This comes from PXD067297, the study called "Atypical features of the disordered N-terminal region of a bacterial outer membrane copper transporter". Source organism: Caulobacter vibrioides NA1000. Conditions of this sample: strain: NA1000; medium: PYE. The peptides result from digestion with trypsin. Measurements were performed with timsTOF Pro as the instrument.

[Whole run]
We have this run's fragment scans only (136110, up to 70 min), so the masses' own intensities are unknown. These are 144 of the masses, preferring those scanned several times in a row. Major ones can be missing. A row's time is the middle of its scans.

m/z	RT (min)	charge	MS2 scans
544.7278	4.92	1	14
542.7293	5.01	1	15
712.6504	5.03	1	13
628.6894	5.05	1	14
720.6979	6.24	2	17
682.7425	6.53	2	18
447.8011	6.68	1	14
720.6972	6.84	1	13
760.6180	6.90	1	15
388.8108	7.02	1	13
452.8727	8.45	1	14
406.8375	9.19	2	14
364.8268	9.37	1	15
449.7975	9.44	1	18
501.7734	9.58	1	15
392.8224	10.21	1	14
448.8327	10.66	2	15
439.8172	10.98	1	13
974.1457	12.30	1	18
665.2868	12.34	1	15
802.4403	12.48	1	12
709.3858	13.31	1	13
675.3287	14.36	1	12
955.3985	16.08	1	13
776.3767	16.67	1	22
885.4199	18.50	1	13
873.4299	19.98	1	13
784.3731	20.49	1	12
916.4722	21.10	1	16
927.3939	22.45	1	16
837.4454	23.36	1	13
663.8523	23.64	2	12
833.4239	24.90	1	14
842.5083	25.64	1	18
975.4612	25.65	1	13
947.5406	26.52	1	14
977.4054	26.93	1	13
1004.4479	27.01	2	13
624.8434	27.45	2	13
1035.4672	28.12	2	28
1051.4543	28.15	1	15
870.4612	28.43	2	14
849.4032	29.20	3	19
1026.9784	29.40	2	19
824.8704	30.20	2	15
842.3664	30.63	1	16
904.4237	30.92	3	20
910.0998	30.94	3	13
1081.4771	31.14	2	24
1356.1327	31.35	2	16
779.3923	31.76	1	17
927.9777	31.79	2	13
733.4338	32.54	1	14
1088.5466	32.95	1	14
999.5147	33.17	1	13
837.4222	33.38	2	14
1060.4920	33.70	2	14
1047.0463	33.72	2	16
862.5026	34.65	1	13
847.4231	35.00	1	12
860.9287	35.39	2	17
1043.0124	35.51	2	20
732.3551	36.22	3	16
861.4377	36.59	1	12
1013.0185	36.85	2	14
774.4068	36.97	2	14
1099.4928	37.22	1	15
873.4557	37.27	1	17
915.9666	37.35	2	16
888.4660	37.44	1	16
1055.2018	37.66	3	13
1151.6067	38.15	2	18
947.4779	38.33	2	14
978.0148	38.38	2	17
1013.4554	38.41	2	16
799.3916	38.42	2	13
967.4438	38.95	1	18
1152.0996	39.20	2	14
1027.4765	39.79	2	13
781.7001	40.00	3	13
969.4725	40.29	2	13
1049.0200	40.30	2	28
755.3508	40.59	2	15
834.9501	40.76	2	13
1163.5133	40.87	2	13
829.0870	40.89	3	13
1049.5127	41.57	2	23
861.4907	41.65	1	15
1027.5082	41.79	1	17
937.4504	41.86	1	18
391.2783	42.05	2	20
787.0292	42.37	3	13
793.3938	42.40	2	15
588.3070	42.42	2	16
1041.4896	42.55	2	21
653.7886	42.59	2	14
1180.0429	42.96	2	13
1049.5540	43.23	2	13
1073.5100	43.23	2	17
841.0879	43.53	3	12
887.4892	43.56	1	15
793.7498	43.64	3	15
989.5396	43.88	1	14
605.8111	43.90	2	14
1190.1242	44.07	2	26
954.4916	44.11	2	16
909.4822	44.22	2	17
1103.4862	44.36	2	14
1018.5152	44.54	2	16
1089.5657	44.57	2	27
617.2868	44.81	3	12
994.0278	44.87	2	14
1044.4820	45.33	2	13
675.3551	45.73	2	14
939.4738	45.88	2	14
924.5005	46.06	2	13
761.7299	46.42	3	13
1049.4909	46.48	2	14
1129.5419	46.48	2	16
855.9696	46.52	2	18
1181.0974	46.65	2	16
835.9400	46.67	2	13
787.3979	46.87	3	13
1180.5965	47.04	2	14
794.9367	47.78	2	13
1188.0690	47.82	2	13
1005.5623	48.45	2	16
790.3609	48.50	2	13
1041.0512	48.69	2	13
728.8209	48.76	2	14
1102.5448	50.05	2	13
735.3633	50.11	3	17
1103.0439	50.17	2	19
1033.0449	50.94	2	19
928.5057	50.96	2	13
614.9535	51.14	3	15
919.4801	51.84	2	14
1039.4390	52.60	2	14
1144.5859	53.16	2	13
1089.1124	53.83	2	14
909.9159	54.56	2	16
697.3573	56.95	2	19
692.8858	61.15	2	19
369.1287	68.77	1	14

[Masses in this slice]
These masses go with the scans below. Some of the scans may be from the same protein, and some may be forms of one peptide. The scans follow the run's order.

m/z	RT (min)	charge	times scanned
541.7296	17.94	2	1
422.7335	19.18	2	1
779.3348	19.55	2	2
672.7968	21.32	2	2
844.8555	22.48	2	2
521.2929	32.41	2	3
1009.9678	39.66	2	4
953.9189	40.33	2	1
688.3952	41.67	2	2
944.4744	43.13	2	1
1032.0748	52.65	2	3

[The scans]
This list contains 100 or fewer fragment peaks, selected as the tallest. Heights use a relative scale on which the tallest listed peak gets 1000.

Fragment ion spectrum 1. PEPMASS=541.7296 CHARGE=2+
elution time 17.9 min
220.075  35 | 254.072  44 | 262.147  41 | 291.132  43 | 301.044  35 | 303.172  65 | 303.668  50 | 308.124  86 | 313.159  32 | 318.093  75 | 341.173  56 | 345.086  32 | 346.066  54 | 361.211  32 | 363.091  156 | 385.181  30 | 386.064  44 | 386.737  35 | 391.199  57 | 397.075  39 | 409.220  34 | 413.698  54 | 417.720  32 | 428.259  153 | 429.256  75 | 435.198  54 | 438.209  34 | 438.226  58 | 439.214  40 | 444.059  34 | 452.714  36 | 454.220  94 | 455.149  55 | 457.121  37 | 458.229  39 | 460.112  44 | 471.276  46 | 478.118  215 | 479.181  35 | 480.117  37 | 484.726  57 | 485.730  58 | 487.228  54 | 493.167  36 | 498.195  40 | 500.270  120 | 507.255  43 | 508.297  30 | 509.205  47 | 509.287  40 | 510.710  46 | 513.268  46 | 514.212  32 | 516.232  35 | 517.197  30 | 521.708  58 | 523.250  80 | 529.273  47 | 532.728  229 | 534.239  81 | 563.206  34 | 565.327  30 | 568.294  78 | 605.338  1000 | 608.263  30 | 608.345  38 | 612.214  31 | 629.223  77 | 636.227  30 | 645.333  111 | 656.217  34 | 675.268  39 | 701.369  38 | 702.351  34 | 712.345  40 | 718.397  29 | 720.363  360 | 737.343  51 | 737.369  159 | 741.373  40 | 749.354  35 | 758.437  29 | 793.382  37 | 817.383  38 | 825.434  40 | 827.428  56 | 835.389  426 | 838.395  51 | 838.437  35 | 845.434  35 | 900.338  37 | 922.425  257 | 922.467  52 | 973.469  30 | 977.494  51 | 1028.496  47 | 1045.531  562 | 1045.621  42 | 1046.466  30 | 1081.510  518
Call: C(cam)SDDPVYAR
Match confidence: firm
Interpreted peaks: y(5) at 605.338, y(7) at 835.389, y(6) at 720.363, y(8) at 922.425, parent-H2O++ at 532.728, b(4) at 478.118, b(3) at 363.091, int. SDD at 318.093, y(5)++ at 303.172, b(4)-H2O at 460.112, y(7)-H2O at 817.383, y(8)-H2O++ at 452.714, a(2) at 220.075, y(3) at 409.220, y(6)-H2O at 702.351, b(3)-H2O at 345.086, y(4) at 508.297

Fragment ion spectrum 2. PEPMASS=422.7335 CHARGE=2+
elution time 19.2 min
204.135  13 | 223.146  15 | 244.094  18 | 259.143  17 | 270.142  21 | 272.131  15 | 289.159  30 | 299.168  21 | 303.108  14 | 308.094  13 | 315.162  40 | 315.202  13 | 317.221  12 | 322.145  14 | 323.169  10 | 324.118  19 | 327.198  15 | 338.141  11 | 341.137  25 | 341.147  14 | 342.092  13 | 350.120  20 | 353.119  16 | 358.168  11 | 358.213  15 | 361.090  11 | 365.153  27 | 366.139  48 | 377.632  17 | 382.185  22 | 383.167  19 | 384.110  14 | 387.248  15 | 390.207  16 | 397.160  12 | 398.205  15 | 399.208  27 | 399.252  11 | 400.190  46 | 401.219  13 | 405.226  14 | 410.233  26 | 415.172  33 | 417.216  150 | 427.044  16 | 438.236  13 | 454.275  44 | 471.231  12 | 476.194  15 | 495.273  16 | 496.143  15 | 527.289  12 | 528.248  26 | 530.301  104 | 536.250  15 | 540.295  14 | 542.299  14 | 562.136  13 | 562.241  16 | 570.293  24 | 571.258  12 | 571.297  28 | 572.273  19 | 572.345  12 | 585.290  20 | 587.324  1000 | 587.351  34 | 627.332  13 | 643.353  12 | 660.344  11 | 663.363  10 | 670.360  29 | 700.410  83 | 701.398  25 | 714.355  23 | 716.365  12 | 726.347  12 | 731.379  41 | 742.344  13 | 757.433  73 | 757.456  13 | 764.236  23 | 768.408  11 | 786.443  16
Call: SGLGIQNR
Match confidence: firm
Interpreted peaks: y(5) at 587.324, y(3) at 417.216, y(4) at 530.301, y(6) at 700.410, y(7) at 757.433, y(3)-NH3 at 400.190, b(4) at 315.162, y(2) at 289.159, b(7) at 670.360, y(3)-H2O at 399.208, b(5)-H2O at 410.233, y(5)-NH3 at 570.293, int. GIQ at 299.168, y(2)-NH3 at 272.131

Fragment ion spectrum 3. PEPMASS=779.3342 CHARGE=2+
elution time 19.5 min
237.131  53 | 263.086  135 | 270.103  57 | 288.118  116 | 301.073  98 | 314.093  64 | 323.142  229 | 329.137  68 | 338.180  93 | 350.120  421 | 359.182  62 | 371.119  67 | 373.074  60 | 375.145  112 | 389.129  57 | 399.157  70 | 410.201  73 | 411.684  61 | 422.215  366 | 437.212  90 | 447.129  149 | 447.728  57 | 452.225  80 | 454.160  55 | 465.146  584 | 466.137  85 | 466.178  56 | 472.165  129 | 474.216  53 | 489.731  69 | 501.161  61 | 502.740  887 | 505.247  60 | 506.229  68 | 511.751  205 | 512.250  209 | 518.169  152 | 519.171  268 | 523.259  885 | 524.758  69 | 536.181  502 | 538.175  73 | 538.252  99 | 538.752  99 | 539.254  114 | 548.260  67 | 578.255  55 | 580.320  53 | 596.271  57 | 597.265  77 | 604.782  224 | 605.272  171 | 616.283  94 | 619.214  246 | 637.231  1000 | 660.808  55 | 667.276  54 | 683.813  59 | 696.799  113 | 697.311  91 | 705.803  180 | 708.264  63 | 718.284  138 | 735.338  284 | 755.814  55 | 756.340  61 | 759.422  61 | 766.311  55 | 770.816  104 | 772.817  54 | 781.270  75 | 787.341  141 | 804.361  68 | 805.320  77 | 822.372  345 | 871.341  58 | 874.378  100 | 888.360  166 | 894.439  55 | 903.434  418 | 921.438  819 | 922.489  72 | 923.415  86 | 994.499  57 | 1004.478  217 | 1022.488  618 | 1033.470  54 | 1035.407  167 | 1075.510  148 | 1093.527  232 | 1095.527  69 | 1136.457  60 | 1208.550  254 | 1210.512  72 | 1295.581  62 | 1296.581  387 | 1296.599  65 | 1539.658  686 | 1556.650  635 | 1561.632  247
Call: NAHVTPDSVTADSDE
Match confidence: firm
Interpreted peaks: y(6) at 637.231, b(10)-H2O++ at 502.740, b(5) at 523.259, b(9) at 921.438, b(10) at 1022.488, y(4) at 465.146, y(5) at 536.181, y(3) at 350.120, b(9)-H2O at 903.434, b(4) at 422.215, b(8) at 822.372, b(7) at 735.338, b(12) at 1208.550, y(6)-H2O at 619.214, b(11) at 1093.527, b(3) at 323.142, b(12)++ at 604.782, b(10)-H2O at 1004.478, b(10)++ M+1 at 512.250, b(10)++ at 511.751, b(14)++ at 705.803, y(10) at 1035.407, y(5)-H2O at 518.169, y(4)-H2O at 447.129, b(11)-H2O at 1075.510, y(7)-H2O at 718.284, y(2) at 263.086, int. TAD at 288.118, b(11)-NH3++ M+1 at 539.254, b(14)-H2O++ at 696.799, parent-NH3++ at 770.816, b(11)-H2O++ at 538.252, b(11)-NH3++ at 538.752, int. HVT at 338.180, b(9)-H2O++ at 452.225, y(8)-H2O at 805.320, b(5)-NH3 at 506.229, b(8)-H2O at 804.361, b(13) at 1295.581, b(8)++ at 411.684, y(11) at 1136.457, b(5)-H2O at 505.247, int. ADSD at 389.129, b(12)-NH3++ at 596.271

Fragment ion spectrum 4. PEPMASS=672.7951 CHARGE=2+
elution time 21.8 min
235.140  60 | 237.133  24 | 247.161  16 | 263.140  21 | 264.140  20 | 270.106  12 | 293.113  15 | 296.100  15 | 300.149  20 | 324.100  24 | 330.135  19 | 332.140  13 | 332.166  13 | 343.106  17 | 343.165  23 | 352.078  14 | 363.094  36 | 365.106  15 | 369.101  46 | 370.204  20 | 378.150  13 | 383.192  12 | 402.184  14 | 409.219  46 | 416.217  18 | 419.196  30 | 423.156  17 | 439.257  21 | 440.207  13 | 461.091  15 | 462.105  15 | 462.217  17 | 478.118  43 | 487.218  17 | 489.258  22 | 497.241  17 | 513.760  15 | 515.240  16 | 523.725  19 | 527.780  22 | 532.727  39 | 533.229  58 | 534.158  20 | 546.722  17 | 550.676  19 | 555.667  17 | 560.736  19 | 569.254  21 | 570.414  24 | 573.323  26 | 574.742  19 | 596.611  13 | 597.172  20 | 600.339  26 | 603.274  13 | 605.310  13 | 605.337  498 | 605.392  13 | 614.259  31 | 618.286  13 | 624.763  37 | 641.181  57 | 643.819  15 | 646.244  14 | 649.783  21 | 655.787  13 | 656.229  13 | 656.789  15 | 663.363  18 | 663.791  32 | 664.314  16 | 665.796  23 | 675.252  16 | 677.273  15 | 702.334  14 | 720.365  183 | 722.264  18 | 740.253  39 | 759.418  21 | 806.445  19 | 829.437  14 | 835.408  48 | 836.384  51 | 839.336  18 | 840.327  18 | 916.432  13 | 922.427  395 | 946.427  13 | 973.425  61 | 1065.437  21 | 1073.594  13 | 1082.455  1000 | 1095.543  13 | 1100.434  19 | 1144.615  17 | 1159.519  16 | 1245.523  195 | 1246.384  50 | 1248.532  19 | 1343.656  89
Against scan 1, this peptide measures about 262.13 Da heavier. Recurring here: that scan's y(3), y(5), y(6), y(7) and y(8). Shifted by that mass: scan 1's b(4) to 740.253 (b(6) here).
Call: VYC(cam)SDDPVYAR
Match confidence: firm
Interpreted peaks: y(9) at 1082.455, y(5) at 605.337, y(8) at 922.427, y(10) at 1245.523, y(6) at 720.365, a(2) at 235.140, y(9)-NH3++ at 533.229, y(7) at 835.408, y(3) at 409.219, y(9)-H2O++ at 532.727, b(6) at 740.253, int. C(cam)SD at 363.094, parent-H2O++ at 663.791, y(10)-H2O++ at 614.259, int. YC(cam) at 324.100, b(2) at 263.140, y(9)-NH3 at 1065.437

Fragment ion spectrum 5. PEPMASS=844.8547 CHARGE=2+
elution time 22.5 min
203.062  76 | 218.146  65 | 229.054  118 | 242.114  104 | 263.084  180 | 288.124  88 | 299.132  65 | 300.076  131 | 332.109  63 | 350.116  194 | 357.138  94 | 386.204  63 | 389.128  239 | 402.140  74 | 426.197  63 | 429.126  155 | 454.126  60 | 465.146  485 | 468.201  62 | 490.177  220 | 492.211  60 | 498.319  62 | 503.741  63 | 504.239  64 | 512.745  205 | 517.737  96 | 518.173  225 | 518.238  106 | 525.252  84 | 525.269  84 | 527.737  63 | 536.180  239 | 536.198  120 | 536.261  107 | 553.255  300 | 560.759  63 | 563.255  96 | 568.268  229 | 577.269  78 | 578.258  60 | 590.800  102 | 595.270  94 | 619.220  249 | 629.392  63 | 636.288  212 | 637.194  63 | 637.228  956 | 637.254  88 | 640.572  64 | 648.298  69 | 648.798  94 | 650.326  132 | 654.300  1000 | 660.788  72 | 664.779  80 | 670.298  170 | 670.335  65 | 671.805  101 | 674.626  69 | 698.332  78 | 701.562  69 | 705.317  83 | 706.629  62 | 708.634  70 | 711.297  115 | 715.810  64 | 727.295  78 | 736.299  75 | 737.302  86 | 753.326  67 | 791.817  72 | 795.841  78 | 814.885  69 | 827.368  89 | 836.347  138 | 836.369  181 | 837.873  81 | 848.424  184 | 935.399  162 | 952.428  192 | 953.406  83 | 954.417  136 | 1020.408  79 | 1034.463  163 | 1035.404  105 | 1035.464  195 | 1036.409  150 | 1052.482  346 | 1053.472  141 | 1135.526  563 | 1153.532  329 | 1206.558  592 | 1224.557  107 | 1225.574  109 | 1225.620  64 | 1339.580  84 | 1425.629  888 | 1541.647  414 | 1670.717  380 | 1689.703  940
Against scan 3, the neutral mass is about 131.04 Da heavier. Shared peaks include that scan's y(2), y(3), y(4), y(5), y(6) and y(10). Moved by the same mass: scan 3's b(4) to 553.255 (b(5) here), b(5) to 654.300 (b(6) here), b(8) to 953.406 (b(9) here), b(9) to 1052.482 (b(10) here), b(10) to 1153.532 (b(11) here).
Call: MNAHVTPDSVTADSDE
Match confidence: firm
Interpreted peaks: b(6) at 654.300, y(6) at 637.228, y(14)-H2O at 1425.629, b(12)-H2O at 1206.558, b(11)-H2O at 1135.526, y(4) at 465.146, b(15) at 1541.647, b(10) at 1052.482, b(11) at 1153.532, b(5) at 553.255, y(6)-H2O at 619.220, int. ADSD at 389.128, y(5) at 536.180, b(11)-H2O++ at 568.268, y(5)-H2O at 518.173, b(6)-H2O at 636.288, b(10)-NH3 at 1035.464, y(3) at 350.116, y(2) at 263.084, b(13)++ at 670.298, b(10)-H2O at 1034.463, b(9)-H2O at 935.399, parent-NH3++ at 836.347, b(12) at 1224.557, b(10)-NH3++ at 518.238, y(10) at 1035.404, b(10)-H2O++ at 517.737, b(13) at 1339.580, b(14)-NH3++ at 705.317, b(9) at 953.406, b(11)++ at 577.269, y(7) at 736.299, y(3)-H2O at 332.109, b(9)-H2O++ at 468.201

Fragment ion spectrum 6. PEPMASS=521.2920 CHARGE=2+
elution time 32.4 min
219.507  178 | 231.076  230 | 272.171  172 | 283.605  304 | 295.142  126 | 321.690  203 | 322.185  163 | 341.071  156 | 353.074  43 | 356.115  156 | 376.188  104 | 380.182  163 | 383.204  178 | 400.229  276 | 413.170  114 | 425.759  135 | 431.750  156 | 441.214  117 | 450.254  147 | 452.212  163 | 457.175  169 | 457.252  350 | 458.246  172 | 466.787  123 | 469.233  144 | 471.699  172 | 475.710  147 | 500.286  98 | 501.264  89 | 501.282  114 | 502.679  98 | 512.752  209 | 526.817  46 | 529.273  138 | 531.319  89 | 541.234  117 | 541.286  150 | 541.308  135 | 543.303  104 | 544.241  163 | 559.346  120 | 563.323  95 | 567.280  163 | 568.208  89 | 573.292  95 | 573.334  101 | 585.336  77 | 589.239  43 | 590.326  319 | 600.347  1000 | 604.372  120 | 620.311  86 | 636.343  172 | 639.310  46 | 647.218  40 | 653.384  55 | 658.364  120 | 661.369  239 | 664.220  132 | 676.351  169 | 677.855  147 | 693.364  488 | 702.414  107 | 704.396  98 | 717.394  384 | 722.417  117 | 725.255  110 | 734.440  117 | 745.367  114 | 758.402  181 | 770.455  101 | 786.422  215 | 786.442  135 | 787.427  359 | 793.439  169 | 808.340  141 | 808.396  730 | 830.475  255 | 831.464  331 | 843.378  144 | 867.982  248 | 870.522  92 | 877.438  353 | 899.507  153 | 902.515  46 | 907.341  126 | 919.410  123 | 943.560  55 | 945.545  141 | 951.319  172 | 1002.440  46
Call: AALWVTPAGR
Match confidence: fair
Interpreted peaks: y(6) at 600.347, y(4) at 400.229, y(7) at 786.422, y(4)-NH3 at 383.204, y(8) at 899.507, y(8)++ at 450.254, b(5) at 541.308, y(5) at 501.282

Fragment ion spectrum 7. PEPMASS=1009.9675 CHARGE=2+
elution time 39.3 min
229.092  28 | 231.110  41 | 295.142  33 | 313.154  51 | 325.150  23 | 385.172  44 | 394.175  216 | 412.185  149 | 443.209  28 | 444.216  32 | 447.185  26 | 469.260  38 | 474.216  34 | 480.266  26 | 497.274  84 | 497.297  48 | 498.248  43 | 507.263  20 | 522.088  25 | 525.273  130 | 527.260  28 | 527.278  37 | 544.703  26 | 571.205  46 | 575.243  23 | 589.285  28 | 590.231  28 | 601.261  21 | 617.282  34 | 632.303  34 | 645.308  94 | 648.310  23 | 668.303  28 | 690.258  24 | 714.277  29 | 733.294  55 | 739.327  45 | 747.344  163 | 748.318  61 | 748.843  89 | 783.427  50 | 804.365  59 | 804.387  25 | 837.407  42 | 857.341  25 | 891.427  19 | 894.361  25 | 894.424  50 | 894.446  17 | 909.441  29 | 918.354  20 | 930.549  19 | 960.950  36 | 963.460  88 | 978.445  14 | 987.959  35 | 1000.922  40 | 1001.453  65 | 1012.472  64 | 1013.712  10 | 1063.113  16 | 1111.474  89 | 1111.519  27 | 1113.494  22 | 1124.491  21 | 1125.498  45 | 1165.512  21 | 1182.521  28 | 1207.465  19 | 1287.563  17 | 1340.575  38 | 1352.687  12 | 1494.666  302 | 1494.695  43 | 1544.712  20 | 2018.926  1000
Call: FTYLPNTAGC(cam)FTGEDAVR
Match confidence: good
Interpreted peaks: parent at 2018.926, y(14) at 1494.666, b(3)-H2O at 394.175, b(3) at 412.185, b(4) at 525.273, y(10) at 1111.474, a(4) at 497.274, parent-NH3++ at 1001.453, y(8) at 894.424, b(10) at 1125.498, y(14)-NH3++ at 739.327, b(7) at 837.407, b(2)-H2O at 231.110, y(5) at 589.285, y(11) at 1182.521, y(15)++ at 804.387, y(11)-NH3 at 1165.512, b(4)-H2O at 507.263, b(8)-NH3 at 891.427

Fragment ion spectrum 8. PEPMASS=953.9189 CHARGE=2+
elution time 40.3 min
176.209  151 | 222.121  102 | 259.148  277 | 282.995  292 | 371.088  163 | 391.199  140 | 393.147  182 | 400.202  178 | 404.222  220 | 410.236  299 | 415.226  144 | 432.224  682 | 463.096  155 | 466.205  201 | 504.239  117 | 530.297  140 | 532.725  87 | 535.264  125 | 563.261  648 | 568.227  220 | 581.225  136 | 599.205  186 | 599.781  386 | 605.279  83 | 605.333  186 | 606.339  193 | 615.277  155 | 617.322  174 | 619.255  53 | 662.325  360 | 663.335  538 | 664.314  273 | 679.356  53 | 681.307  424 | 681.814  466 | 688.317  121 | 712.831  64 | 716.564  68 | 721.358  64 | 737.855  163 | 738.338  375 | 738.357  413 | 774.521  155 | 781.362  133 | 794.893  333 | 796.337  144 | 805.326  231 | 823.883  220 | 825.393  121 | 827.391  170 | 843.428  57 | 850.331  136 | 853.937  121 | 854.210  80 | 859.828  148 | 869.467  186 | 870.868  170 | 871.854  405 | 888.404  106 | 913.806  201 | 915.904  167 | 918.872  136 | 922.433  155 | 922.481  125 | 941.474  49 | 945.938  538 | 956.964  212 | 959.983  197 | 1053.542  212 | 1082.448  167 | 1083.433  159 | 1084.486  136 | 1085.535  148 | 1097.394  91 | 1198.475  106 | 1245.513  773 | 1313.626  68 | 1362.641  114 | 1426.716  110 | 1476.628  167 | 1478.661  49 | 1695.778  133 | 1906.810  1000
Relative to scan 4, the neutral mass is about 562.25 Da heavier. Shared peaks include scan 4's y(5), y(8), y(9) and y(10). Shifted by that mass: scan 4's b(2) to 825.393 (b(7) here).
Call: GFQVMVYC(cam)SDDPVYAR
Match confidence: tentative
Interpreted peaks: y(10) at 1245.513, b(4) at 432.224, b(5) at 563.261, b(6) at 662.325, y(5) at 605.333, y(9) at 1082.448, y(8) at 922.433, a(5) at 535.264, b(7) at 825.393, y(9)-H2O++ at 532.725

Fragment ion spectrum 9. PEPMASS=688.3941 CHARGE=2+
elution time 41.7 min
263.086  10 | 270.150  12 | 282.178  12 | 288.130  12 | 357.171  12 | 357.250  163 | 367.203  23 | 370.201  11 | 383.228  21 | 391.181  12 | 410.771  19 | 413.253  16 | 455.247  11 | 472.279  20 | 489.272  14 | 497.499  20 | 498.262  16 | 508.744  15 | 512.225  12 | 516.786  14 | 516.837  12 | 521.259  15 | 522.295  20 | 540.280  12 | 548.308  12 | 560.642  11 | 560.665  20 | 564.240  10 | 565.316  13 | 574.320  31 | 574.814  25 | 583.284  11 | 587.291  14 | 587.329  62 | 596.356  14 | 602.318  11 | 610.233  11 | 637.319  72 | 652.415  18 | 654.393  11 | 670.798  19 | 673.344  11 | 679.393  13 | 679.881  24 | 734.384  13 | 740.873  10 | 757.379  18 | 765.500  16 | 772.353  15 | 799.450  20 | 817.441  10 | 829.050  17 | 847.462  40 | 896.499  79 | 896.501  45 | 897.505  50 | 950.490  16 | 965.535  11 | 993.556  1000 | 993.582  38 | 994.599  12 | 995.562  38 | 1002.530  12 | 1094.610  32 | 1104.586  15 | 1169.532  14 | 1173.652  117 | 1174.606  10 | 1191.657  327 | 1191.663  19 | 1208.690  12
Call: ALPTPPVVEDPLK
Match confidence: firm
Interpreted peaks: y(9) at 993.556, y(3) at 357.250, y(11)-H2O at 1173.652, int. PPVVED at 637.319, y(11)-H2O++ at 587.329, y(8) M+1 at 897.505, y(8) at 896.501, y(10) at 1094.610, parent-NH3++ at 679.881, b(4) at 383.228, y(7) at 799.450, int. PPVVE at 522.295, y(4) at 472.279, y(11) at 1191.663, parent-H2O++ at 679.393, b(3) at 282.178, y(4)-NH3 at 455.247

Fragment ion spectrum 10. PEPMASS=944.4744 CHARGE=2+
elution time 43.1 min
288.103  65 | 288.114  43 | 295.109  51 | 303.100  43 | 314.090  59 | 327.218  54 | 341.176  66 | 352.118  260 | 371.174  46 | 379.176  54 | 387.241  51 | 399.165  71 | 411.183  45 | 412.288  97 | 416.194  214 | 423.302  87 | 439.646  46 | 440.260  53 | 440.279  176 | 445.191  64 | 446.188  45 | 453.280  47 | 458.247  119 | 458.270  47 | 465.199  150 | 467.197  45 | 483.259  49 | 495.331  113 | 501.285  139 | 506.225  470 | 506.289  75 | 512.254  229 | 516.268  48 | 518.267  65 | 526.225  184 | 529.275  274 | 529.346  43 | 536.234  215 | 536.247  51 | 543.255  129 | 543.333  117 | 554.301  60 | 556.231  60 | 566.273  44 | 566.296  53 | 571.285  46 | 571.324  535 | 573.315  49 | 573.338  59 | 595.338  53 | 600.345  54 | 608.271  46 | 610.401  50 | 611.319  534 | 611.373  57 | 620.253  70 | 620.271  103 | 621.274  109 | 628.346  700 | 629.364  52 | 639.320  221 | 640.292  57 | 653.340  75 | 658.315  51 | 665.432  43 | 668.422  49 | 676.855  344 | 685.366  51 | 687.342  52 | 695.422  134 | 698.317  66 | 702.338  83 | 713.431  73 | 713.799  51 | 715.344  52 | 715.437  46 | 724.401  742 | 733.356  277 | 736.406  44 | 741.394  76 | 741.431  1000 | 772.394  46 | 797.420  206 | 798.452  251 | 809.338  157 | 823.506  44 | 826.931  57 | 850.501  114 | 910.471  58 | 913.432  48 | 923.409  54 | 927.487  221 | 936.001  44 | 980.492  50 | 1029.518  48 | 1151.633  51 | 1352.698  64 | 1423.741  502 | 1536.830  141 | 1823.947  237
Call: VPVLVDAGVGTASDAAIGM(ox)E
Match confidence: fair
Interpreted peaks: b(16) at 1423.741, y(3) at 352.118, y(5) at 536.234, y(8) at 809.338, y(4) at 465.199, b(17) at 1536.830, b(9) at 850.501, b(15) at 1352.698

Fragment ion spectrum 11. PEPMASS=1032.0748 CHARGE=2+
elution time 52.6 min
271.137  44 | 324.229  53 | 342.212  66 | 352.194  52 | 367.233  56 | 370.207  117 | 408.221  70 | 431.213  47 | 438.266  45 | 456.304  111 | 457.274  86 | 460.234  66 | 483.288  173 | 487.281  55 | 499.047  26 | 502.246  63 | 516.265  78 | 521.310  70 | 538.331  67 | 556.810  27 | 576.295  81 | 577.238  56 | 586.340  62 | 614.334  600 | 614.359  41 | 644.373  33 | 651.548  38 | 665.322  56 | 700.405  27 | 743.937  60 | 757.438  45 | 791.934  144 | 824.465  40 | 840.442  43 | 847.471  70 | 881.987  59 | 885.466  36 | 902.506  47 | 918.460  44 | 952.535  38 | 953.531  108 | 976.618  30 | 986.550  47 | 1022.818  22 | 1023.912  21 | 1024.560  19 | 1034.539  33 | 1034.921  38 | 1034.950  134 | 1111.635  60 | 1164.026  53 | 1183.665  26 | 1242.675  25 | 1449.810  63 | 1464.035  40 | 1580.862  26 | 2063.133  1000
Call: AGAVAIMPLGAPIGSGLGIQNR
Match confidence: fair
Interpreted peaks: parent at 2063.133, b(7) at 614.334, b(6) at 483.288, b(5) at 370.207, y(17)++ at 847.471, a(5) at 342.212, y(15) at 1449.810, a(7) at 586.340, y(11) at 1111.635, b(5)-H2O at 352.194, y(7) at 757.438, b(9) at 824.465, b(11) at 952.535, y(6) at 700.405, y(16) at 1580.862

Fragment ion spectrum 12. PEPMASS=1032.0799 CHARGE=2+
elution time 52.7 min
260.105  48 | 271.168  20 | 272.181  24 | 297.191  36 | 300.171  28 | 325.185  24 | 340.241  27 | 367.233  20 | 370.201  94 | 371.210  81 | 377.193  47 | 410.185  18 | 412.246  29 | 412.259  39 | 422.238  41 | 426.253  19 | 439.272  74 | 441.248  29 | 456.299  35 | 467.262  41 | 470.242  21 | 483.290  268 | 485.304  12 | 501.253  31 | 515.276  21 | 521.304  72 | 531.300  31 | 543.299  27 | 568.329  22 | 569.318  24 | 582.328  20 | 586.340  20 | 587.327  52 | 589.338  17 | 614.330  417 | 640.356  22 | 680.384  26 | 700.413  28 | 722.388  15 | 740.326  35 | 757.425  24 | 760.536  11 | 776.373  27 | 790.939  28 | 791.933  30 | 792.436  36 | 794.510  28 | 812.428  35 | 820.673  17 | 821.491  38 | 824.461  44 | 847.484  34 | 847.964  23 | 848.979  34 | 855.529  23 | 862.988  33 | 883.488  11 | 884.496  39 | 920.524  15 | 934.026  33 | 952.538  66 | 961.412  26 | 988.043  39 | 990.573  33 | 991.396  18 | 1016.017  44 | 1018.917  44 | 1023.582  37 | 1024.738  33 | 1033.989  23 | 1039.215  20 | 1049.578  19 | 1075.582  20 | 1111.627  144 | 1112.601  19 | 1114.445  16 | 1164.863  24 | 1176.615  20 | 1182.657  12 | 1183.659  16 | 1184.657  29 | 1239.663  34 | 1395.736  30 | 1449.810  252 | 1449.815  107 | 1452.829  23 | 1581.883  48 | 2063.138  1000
Relative to scan 2, the neutral mass is about 1218.69 Da heavier. Shared peaks include that scan's y(5), y(6) and y(7).
Call: AGAVAIMPLGAPIGSGLGIQNR
Match confidence: good
Interpreted peaks: parent at 2063.138, b(7) at 614.330, b(6) at 483.290, y(11) at 1111.627, y(15) at 1449.815, b(5) at 370.201, b(11) at 952.538, y(5) at 587.327, b(9) at 824.461, y(21)-NH3++ at 988.043, y(17)++ at 847.484, y(13) at 1239.663, y(6) at 700.413, y(16)++ at 790.939, y(7) at 757.425, a(7) at 586.340, b(12) at 1049.578, y(12) M+1 at 1183.659, y(12) at 1182.657, y(9)-H2O at 883.488

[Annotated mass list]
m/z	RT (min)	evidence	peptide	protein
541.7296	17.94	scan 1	C(cam)SDDPVYAR	thiG
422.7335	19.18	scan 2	SGLGIQNR	thiG
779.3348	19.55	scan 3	NAHVTPDSVTADSDE	thiG
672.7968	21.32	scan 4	VYC(cam)SDDPVYAR	thiG
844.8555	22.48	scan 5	MNAHVTPDSVTADSDE	thiG
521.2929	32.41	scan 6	AALWVTPAGR (uncertain)	accD, if the peptide is right
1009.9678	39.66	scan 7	FTYLPNTAGC(cam)FTGEDAVR	thiG
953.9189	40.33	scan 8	GFQVMVYC(cam)SDDPVYAR (uncertain)	thiG, if the peptide is right
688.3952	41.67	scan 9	ALPTPPVVEDPLK	accD
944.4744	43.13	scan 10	VPVLVDAGVGTASDAAIGM(ox)E (uncertain)	thiG, if the peptide is right
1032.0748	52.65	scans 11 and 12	AGAVAIMPLGAPIGSGLGIQNR	thiG

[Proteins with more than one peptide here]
- Scans 1, 2, 3, 4, 5, 7 and 12: 7 peptides of Thiazole synthase (thiG, B8GWN0). These scans cover residues 1-16, 80-97, 145-155 and 160-181 of its 269 residues. Scans 8, 10 and 11 may belong here too.